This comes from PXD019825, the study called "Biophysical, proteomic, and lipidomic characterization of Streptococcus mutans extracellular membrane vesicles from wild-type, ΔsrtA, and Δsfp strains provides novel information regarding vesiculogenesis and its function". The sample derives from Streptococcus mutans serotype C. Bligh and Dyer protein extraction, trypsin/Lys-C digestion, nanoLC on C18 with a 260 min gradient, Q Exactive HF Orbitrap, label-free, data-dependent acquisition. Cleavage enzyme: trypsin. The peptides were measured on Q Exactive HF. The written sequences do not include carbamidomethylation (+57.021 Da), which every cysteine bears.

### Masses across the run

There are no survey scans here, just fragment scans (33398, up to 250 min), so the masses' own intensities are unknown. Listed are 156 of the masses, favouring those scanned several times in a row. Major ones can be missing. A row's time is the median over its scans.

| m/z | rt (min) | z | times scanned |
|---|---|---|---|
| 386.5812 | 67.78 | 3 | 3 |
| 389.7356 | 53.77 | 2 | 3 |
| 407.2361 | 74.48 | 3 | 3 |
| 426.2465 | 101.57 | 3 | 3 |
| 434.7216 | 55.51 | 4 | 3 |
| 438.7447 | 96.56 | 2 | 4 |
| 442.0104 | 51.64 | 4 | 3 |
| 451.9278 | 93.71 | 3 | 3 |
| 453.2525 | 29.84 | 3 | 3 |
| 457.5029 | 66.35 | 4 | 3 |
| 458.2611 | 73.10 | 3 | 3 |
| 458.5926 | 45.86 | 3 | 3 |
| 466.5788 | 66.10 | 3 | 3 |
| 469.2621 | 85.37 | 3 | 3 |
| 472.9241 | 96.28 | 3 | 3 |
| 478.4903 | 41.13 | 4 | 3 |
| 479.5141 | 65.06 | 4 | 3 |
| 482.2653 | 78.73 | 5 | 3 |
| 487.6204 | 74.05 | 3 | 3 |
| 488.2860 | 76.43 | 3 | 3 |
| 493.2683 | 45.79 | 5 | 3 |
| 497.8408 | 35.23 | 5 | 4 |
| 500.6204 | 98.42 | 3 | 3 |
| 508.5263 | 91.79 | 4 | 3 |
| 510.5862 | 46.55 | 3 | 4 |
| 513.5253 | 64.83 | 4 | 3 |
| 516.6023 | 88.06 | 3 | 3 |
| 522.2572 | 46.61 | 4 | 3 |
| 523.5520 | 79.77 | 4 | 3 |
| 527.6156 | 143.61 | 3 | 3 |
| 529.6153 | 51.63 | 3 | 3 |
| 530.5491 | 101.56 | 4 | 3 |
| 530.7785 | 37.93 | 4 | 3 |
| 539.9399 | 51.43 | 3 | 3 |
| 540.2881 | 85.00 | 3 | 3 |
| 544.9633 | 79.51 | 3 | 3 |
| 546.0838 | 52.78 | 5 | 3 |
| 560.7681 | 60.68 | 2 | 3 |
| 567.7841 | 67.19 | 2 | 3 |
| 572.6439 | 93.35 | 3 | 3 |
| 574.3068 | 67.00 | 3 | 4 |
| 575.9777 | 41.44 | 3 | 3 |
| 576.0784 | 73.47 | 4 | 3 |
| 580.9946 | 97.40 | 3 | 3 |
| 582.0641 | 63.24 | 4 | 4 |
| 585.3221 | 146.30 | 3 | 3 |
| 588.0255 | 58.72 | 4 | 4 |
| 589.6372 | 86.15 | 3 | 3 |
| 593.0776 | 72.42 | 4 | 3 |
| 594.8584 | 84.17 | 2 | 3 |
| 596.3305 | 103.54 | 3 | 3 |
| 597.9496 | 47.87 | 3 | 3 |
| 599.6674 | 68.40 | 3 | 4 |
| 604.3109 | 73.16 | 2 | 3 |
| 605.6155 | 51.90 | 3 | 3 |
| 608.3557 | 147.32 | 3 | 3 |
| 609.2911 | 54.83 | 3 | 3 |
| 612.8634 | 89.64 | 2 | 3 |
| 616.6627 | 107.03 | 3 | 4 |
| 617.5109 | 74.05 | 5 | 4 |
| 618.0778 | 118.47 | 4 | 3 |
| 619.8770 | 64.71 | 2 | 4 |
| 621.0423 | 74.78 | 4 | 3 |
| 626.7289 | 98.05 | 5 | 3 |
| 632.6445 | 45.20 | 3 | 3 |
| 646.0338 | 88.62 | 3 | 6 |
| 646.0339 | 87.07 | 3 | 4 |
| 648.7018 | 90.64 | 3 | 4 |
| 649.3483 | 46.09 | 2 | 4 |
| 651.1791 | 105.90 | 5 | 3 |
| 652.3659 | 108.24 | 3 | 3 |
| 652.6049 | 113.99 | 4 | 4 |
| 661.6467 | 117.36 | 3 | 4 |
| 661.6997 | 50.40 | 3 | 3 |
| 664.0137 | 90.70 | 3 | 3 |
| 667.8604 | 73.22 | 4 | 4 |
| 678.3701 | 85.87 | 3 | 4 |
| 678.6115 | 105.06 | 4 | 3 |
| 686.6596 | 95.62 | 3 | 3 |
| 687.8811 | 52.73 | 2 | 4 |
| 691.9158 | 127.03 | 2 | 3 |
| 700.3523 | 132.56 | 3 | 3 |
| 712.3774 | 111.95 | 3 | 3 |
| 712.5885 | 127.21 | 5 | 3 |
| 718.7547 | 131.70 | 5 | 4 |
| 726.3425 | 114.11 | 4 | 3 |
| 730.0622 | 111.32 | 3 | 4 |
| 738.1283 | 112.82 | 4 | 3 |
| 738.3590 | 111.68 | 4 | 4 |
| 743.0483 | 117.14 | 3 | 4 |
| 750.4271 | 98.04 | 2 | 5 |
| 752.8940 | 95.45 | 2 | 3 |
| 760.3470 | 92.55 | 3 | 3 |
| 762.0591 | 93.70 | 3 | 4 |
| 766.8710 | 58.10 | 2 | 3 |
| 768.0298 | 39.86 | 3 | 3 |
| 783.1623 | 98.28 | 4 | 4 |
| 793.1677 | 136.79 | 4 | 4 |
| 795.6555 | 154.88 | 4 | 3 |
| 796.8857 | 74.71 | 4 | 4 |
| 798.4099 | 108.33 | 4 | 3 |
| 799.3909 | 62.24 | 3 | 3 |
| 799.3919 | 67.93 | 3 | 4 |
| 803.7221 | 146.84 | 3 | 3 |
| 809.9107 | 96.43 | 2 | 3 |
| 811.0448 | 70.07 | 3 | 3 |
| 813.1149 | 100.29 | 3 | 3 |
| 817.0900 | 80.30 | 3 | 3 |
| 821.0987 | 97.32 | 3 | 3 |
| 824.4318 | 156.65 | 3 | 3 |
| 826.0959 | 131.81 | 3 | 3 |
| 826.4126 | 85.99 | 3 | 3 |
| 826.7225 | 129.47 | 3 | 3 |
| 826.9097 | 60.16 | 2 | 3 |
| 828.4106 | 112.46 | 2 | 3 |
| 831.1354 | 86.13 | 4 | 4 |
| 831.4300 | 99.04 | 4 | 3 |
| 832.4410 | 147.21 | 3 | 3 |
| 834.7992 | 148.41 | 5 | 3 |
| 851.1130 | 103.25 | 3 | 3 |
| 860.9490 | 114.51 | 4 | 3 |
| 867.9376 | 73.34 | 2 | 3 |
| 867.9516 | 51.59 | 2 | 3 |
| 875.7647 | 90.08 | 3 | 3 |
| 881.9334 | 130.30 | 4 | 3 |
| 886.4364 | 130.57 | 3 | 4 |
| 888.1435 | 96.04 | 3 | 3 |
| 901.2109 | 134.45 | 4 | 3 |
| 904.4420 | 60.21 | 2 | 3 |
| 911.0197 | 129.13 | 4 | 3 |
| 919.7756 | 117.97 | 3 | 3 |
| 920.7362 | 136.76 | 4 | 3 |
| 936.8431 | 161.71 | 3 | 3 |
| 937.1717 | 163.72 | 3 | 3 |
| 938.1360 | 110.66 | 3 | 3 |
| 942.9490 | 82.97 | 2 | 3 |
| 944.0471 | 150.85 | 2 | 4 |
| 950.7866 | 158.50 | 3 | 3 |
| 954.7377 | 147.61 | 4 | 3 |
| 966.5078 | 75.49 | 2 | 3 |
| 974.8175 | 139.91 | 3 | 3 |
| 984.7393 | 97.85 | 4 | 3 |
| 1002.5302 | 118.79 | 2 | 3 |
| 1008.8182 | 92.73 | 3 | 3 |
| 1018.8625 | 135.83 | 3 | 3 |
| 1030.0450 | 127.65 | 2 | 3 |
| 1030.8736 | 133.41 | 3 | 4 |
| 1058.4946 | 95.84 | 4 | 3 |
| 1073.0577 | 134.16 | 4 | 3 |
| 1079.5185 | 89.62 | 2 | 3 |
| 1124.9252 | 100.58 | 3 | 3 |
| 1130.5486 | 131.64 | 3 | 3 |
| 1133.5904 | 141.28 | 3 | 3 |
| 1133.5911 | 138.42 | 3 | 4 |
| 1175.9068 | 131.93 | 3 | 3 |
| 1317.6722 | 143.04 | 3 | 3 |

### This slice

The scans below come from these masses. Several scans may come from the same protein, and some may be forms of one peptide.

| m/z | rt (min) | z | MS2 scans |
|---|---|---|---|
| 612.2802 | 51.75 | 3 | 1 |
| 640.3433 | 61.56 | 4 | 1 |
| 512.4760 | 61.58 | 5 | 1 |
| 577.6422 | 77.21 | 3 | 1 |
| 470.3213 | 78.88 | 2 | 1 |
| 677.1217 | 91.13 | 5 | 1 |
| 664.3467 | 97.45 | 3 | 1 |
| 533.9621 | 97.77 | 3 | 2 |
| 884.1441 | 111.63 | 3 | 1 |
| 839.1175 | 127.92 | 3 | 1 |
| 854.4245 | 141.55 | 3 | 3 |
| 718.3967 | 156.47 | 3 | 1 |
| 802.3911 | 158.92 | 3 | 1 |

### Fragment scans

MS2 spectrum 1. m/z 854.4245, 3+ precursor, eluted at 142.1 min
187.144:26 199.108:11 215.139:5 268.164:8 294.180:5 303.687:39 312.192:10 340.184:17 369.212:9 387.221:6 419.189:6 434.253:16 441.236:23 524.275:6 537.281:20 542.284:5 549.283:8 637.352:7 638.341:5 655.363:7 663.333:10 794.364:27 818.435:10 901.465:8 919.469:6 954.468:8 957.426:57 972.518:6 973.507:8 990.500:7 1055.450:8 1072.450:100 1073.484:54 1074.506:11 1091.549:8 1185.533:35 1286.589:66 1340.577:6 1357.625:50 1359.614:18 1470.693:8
Candidate: TPLETIYTATLATIDYMNDMKR
Assignment confidence: 98%
Protein: Phosphatases involved in N-acetyl-glucosamine catabolism (SMU_1415c, Q8DTD6)
Peak identities:
187.14 int. TI-CO
199.11 b2+
215.14 int. TI
294.18 b3-H2O+
312.19 b3+
340.18 int. PLE
387.22 int. TATL
434.25 y3+
441.24 b4+
524.28 b5-H2O+
542.28 b5+
549.28 y4+
637.35 b6-H2O+
655.36 b6+
663.33 y5+
794.36 y6+
818.44 b7+
901.47 b8-H2O+
919.47 b8+
957.43 y7+
972.52 b9-H2O+
990.50 b9+
1072.45 y8+
1091.55 b10+
1185.53 y9+
1286.59 y10+
1340.58 y11-NH3+
1357.63 y11+
1470.69 y12+

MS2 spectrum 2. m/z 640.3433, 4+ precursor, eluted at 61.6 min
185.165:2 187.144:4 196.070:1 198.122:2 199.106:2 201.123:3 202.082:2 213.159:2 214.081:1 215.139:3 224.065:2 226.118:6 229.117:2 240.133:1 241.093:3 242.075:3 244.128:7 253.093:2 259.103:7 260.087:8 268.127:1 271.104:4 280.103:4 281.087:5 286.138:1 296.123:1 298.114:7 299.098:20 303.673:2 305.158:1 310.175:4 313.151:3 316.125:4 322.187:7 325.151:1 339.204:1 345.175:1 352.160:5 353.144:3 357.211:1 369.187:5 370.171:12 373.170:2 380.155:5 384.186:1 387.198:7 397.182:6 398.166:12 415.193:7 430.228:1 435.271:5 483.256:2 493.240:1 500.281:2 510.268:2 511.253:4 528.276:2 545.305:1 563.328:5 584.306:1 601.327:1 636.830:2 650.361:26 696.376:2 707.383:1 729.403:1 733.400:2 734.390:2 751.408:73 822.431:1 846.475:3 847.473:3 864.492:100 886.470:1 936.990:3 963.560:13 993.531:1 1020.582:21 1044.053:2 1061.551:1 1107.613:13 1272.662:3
Candidate: SGDLVTITKNEKPNYKDFVVYK
Assignment confidence: 90%
Protein: Signal peptidase I (lepB, Q8DTX9)
Peak identities:
242.08 b3-H2O+
260.09 b3+
310.18 y2+
345.18 a4+
373.17 b4+
636.83 y10++
696.38 y17+++
729.40 y18+++
822.43 y13++
886.47 y14++
936.99 y15++
993.53 y16++
1044.05 y17++
1061.55 y8+
1272.66 y10+

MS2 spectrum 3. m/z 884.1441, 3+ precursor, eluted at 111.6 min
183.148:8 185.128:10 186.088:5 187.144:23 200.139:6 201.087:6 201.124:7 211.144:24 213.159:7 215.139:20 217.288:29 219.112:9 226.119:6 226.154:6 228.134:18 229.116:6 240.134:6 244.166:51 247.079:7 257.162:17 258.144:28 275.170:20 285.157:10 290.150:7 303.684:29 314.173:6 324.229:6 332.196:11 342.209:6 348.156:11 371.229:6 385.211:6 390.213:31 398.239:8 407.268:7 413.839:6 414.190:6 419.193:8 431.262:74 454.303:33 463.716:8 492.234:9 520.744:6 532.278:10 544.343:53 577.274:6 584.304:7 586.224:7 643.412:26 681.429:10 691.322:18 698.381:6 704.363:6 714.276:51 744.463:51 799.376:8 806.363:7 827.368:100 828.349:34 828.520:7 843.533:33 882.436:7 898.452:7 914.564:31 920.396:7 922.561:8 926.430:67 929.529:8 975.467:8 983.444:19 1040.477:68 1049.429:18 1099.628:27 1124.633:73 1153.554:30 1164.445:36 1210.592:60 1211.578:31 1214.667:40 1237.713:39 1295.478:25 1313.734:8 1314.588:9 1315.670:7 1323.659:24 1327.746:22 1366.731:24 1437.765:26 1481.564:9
Candidate: HFADDGAIVGGIGLLDGQAVTVIGVQK
Assignment confidence: 99%
Protein: Acetyl-coenzyme A carboxylase carboxyl transferase subunit alpha (accA, A0AAX1K2C5)
Peak identities:
185.13 int. AI
186.09 int. GQ
200.14 int. VQ-CO
201.12 int. VT
213.16 int. IV
219.11 int. FA
228.13 int. VQ
229.12 int. LD
257.16 y2-H2O+
258.14 y2-NH3+
275.17 y2+
285.16 int. GVQ
371.23 int. AVTV
398.24 int. IGVQ
414.19 b8++
431.26 y4+
463.72 b9++
492.23 b10++
520.74 b11++
544.34 y5+
577.27 b12++
586.22 b5+
643.41 y6+
714.28 b7+
744.46 y7+
799.38 a8+
827.37 b8+
843.53 y8+
914.56 y9+
926.43 b9+
983.44 b10+
1040.48 b11+
1099.63 y11+
1153.55 b12+
1210.59 b13+
1214.67 y12+
1323.66 b14+
1327.75 y13+

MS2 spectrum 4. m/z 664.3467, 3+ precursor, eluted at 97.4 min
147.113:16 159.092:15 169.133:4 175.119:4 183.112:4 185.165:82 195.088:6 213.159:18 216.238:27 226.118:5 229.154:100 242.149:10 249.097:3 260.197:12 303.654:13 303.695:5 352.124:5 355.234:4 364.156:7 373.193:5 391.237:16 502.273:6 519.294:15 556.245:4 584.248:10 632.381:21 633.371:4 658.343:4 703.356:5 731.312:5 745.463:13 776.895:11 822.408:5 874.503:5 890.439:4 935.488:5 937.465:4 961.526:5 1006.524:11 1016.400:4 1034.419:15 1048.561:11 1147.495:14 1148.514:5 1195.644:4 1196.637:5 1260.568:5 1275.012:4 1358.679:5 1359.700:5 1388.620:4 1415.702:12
Candidate: VIPEHGYFSSEIIQMLK
Assignment confidence: 99%
Protein: Acetyl-coenzyme A carboxylase carboxyl transferase subunit alpha (accA, A0AAX1K2C5)
Peak identities:
147.11 y1+
185.17 a2+
195.09 int. HG
213.16 b2+
242.15 int. IQ
260.20 y2+
355.23 int. IIQ
391.24 y3+
502.27 y4-NH3+
519.29 y4+
584.25 int. PEHGY
632.38 y5+
658.34 parent-H2O+++
731.31 int. PEHGYF
745.46 y6+
776.90 y13++
874.50 y7+
937.47 y16-H2O++
961.53 y8+
1048.56 y9+
1195.64 y10+
1196.64 y10+ isotope
1415.70 y12+

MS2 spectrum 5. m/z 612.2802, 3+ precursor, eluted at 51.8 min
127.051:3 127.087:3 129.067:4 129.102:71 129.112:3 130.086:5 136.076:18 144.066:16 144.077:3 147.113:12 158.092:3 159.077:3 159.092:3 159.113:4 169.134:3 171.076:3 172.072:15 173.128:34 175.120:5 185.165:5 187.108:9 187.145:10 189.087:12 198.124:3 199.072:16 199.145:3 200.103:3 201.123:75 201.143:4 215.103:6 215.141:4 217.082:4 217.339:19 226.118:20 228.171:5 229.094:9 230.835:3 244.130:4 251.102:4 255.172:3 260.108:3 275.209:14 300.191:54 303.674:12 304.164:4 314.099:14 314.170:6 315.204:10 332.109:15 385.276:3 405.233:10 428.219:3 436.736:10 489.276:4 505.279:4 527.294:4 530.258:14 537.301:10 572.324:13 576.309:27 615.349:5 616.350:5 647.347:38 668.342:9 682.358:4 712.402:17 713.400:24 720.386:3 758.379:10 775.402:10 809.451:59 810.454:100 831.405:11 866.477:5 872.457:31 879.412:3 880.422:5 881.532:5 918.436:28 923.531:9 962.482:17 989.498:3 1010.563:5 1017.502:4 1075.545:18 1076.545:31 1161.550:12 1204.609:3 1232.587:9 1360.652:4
Candidate: NGGNMGAAGSVSYMFDKK via the M+1 peak
Assignment confidence: 98%
Protein: Probable transcriptional regulatory protein SMU_1789c (SMU_1789c, Q8DSJ4)
Peak identities:
129.10 y1-H2O+
130.09 y1-NH3+
136.08 Imm-Y
144.08 a2+
147.11 y1+
172.07 b2+
187.11 y3-NH3++
229.09 b3+
275.21 y2+
537.30 y4+
668.34 y5+
831.41 y6+
918.44 y7+
1017.50 y8+
1161.55 y10+
1232.59 y11+
1360.65 y13+

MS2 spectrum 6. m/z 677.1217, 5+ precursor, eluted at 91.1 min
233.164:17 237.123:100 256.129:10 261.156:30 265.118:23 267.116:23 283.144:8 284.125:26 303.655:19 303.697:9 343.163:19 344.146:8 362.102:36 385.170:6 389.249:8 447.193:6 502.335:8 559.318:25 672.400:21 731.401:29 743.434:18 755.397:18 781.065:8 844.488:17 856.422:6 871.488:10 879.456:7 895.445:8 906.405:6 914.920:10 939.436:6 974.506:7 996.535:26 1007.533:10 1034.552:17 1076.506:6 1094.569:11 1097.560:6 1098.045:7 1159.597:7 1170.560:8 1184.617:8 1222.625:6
Candidate: DSVTYMDDIFYLNHKAEDQSYINDLKNK via the M+2 peak
Assignment confidence: 85%
Protein: Signal peptidase I (lepB, Q8DTX9)
Peak identities:
261.16 y2+
284.13 b3-H2O+
343.16 int. IND
344.15 int. DDI
362.10 int. MDD
385.17 b4-H2O+
389.25 y3+
502.34 y4+
731.40 y6+
844.49 y7+
1007.53 y8+
1094.57 y9+
1222.63 y10+

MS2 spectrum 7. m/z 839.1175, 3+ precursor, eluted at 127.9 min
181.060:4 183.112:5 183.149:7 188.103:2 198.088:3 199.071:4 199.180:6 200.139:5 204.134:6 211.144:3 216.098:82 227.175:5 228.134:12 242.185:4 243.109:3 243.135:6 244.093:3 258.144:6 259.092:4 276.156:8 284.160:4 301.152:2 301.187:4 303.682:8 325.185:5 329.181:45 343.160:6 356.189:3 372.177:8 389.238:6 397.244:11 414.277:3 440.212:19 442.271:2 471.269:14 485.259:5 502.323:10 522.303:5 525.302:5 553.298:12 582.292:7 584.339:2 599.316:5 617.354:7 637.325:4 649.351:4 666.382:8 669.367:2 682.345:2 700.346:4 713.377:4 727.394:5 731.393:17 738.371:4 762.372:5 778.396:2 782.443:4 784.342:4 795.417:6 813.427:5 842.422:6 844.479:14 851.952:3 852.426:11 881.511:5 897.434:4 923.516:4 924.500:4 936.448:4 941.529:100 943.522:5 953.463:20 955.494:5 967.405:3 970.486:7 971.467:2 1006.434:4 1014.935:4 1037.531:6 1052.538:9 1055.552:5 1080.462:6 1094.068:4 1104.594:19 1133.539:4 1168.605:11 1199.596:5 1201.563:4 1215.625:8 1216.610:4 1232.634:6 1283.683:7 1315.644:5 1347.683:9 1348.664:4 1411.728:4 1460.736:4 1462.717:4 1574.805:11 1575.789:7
Candidate: TNLIEELKNLDQYPLNDLLEK
Assignment confidence: 99%
Protein: Acetyl-coenzyme A carboxylase carboxyl transferase subunit alpha (accA, A0AAX1K2C5)
Peak identities:
183.15 int. PL-CO
188.10 a2+
198.09 b2-H2O+
199.07 b2-NH3+
199.18 int. LI-CO
200.14 int. NL-CO
211.14 int. PL
216.10 b2+
227.18 int. LI
228.13 int. NL
242.19 int. LK
243.14 int. IE
244.09 int. DQ
258.14 y2-H2O+
259.09 int. EE
276.16 y2+
301.19 a3+
325.19 int. PLN
329.18 b3+
343.16 int. NLD
372.18 int. IEE
389.24 y3+
440.21 int. PLND
442.27 b4+
471.27 b8++
485.26 int. LIEE
502.32 y4+
553.30 b5-H2O+
617.35 y5+
666.38 int. PLNDLL
682.35 b6-H2O+
700.35 b6+
713.38 y6-H2O+
731.39 y6+
795.42 b7-H2O+
813.43 b7+
844.48 y7+
851.95 y14++
923.52 b8-H2O+
924.50 b8-NH3+
941.53 b8+
1037.53 y17++
1055.55 b18-NH3++
1094.07 y18++
1104.59 y9+
1215.63 y10-NH3+
1232.63 y10+
1283.68 b11+
1347.68 y11+
1411.73 b12+
1574.81 b13+

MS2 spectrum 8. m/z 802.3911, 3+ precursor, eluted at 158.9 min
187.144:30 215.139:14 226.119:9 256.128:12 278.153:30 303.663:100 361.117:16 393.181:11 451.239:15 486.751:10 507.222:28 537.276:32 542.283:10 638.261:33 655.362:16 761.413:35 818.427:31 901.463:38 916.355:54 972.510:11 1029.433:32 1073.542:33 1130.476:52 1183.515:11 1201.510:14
Compared with scan 1, this peptide measures about 156.10 Da lighter. The peaks in common include that scan's b5+, b6+ and b7+. Moved by the same mass: that scan's y3+ to 278.15 (y2+ here), y4+ to 393.18 (y3+ here), y5+ to 507.22 (y4+ here), y6+ to 638.26 (y5+ here), y8+ to 916.36 (y7+ here).
Candidate: TPLETIYTATLATIDYMNDMK
Assignment confidence: 98%
Protein: Phosphatases involved in N-acetyl-glucosamine catabolism (SMU_1415c, Q8DTD6)
Peak identities:
187.14 int. TI-CO
215.14 int. TI
278.15 y2+
361.12 int. MND
393.18 y3+
507.22 y4+
542.28 b5+
638.26 y5+
655.36 b6+
818.43 b7+
901.46 b8-H2O+
916.36 y7+
972.51 b9-H2O+
1029.43 y8+
1073.54 b10-H2O+
1130.48 y9+
1183.52 y10-H2O+
1201.51 y10+

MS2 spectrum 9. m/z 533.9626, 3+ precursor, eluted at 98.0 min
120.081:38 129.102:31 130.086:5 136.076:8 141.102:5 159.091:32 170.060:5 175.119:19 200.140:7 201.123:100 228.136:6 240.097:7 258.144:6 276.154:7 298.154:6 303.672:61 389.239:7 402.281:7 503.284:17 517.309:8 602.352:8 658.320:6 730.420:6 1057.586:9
Candidate: DIWKDINLVNLEK
Assignment confidence: 99%
Protein: Pantothenate kinase (coaA, Q8DU31)
Peak identities:
129.10 y1-H2O+
130.09 y1-NH3+
159.09 Imm-W
200.14 int. IN-CO
201.12 a2+
228.14 int. IN
258.14 y2-H2O+
276.15 y2+
389.24 y3+
503.28 y4+
602.35 y5+
658.32 b5+
1057.59 y9+

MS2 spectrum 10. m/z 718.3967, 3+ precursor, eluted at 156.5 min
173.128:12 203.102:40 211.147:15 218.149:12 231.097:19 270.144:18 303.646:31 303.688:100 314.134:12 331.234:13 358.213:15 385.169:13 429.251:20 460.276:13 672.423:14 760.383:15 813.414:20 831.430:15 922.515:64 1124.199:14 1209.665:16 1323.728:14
Candidate: TETAPLFALSSISYVLELAK
Assignment confidence: 90%
Protein: Ribosomal RNA small subunit methyltransferase E (IGS65_007045, A0AAX1K151)
Peak identities:
203.10 a2+
218.15 y2+
231.10 b2+
270.14 int. TAP
314.13 b3-H2O+
331.23 y3+
358.21 int. PLF
385.17 b4-H2O+
429.25 int. APLF
460.28 y4+
672.42 y6+
760.38 b7+
813.41 b8-H2O+
831.43 b8+
922.52 y8+
1209.67 y11+

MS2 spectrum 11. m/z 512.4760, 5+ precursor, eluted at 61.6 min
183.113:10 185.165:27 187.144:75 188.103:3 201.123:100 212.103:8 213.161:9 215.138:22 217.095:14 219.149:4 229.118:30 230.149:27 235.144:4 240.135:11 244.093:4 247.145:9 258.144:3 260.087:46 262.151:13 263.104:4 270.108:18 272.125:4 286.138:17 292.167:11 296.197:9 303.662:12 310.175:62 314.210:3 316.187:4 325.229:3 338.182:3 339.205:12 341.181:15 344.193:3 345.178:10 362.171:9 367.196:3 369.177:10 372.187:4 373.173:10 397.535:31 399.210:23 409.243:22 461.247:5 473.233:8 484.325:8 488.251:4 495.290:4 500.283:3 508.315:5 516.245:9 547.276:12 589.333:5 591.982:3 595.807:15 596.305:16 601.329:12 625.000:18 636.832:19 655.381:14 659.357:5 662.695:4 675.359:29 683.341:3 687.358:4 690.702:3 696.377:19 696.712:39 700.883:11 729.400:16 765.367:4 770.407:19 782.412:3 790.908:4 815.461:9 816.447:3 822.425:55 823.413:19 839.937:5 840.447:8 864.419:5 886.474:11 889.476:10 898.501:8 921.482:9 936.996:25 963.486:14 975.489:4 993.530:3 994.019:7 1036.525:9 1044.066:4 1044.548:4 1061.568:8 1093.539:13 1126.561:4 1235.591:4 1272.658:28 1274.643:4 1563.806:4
The same neutral mass as scan 2, at another charge and at about the same time. The peaks in common include scan 2's y10++, y13++, y14++, y15++, y16++, y17++, y17+++ and y18+++.
Candidate: SGDLVTITKNEKPNYKDFVVYK
Assignment confidence: 99%
Protein: Signal peptidase I (lepB, Q8DTX9)
Peak identities:
260.09 b3+
286.14 int. GDL
292.17 y2-H2O+
296.20 int. LVT-H2O
310.18 y2+
314.21 int. LVT
316.19 int. TIT
344.19 int. TKN
345.18 a4+
362.17 int. DFV
372.19 int. KNE
373.17 b4+
409.24 y3+
473.23 int. TKNE
500.28 int. KNEK
508.32 y4+
625.00 y15+++
636.83 y10++
655.38 y5+
662.70 y16+++
696.38 y17+++
696.71 y17+++ isotope
700.88 y11++
729.40 y18+++
770.41 y6+
822.43 y13++
886.47 y14++
898.50 y7+
937.00 y15++
993.53 y16++
1044.07 y17++
1044.55 y8-NH3+
1061.57 y8+
1272.66 y10+

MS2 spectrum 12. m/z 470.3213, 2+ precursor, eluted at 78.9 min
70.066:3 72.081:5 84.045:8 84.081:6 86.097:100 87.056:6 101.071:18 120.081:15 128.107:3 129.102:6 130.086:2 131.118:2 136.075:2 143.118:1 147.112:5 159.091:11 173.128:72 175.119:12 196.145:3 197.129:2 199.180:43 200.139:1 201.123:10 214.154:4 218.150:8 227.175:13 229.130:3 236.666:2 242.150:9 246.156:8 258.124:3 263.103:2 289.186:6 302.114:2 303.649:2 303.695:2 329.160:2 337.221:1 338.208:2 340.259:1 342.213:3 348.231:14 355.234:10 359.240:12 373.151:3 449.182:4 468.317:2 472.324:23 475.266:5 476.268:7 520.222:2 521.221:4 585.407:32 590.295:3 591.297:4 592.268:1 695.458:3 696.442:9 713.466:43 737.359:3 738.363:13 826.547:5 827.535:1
Candidate: LLQLLLAR
Assignment confidence: 99%
Protein: Pantothenate kinase (coaA, Q8DU31)
Peak identities:
84.05 Imm-Q-NH3
86.10 Imm-L/I
101.07 Imm-Q
175.12 y1+
199.18 a2+
214.15 int. LQ-CO
227.18 b2+
229.13 y2-NH3+
236.67 y4++
242.15 int. LQ
246.16 y2+
337.22 b3-H2O+
338.21 b3-NH3+
340.26 int. LLL
342.21 y3-NH3+
355.23 b3+
359.24 y3+
468.32 b4+
472.32 y4+
585.41 y5+
696.44 y6-NH3+
713.47 y6+
826.55 y7+
Further peaks fit a co-eluting peptide: SLFDWAAK, 2+, precursor 469.24. Ions: y1+ 147.11, b2+ 201.12, y2+ 218.15, y3+ 289.19, y4+ 475.27, y5+ 590.30, y6+ 737.36

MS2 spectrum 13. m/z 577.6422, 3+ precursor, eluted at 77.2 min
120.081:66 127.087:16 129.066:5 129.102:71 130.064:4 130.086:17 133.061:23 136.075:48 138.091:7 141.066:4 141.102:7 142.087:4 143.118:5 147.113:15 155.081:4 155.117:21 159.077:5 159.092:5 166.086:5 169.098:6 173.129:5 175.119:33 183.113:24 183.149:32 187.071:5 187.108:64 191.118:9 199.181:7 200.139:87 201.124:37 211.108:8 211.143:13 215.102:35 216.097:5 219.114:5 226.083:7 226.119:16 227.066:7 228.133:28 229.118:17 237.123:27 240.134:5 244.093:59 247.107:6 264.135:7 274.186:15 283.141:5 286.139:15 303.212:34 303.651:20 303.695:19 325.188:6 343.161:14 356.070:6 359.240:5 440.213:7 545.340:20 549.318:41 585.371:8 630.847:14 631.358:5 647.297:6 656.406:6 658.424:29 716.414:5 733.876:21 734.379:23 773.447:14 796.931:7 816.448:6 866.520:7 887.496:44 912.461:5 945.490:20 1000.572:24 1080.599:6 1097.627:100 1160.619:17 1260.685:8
Candidate: NLDQYPLNDLLEKR
Assignment confidence: 99%
Protein: Acetyl-coenzyme A carboxylase carboxyl transferase subunit alpha (accA, A0AAX1K2C5)
Peak identities:
136.08 Imm-Y
175.12 y1+
200.14 a2+
211.11 b2-NH3+
228.13 b2+
303.21 y2+
325.19 int. PLN
343.16 b3+
440.21 int. PLND
545.34 y4+
549.32 y9++
630.85 y10++
658.42 y5+
773.45 y6+
887.50 y7+
1000.57 y8+
1080.60 y9-NH3+
1097.63 y9+
1260.69 y10+

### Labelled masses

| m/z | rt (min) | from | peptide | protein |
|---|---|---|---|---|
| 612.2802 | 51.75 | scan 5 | NGGNMGAAGSVSYMFDKK via the M+1 peak | SMU_1789c |
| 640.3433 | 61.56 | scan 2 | SGDLVTITKNEKPNYKDFVVYK | lepB |
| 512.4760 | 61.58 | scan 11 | SGDLVTITKNEKPNYKDFVVYK | lepB |
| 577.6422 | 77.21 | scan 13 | NLDQYPLNDLLEKR | accA |
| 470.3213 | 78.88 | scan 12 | LLQLLLAR | coaA |
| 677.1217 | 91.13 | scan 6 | DSVTYMDDIFYLNHKAEDQSYINDLKNK via the M+2 peak | lepB |
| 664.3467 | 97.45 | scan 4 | VIPEHGYFSSEIIQMLK | accA |
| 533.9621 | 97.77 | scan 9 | DIWKDINLVNLEK | coaA |
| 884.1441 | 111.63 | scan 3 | HFADDGAIVGGIGLLDGQAVTVIGVQK | accA |
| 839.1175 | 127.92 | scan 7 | TNLIEELKNLDQYPLNDLLEK | accA |
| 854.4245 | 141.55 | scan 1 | TPLETIYTATLATIDYMNDMKR | Phosphatases involved in N-acetyl-glucosamine catabolism (Q8DTD6) |
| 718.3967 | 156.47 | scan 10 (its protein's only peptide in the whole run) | TETAPLFALSSISYVLELAK | Ribosomal RNA small subunit methyltransferase E (A0AAX1K151) (rests on one peptide) |
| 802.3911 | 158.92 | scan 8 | TPLETIYTATLATIDYMNDMK | Phosphatases involved in N-acetyl-glucosamine catabolism (Q8DTD6) |

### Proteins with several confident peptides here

- Scans 1 and 8: 2 peptides of Phosphatases involved in N-acetyl-glucosamine catabolism (SMU_1415c, Q8DTD6). These scans cover residues 64-85 of its 257 residues.
- Scans 2, 6 and 11: 2 peptides of Signal peptidase I (lepB, Q8DTX9). These scans cover residues 44-65 and 81-108 of its 184 residues.
- Scans 3, 4, 7 and 13: 4 peptides of Acetyl-coenzyme A carboxylase carboxyl transferase subunit alpha (accA, A0AAX1K2C5). These scans cover residues 38-64 and 211-249 of its 256 residues.
- Scans 9 and 12: 2 peptides of Pantothenate kinase (coaA, Q8DU31). These scans cover residues 103-110 and 266-278 of its 306 residues.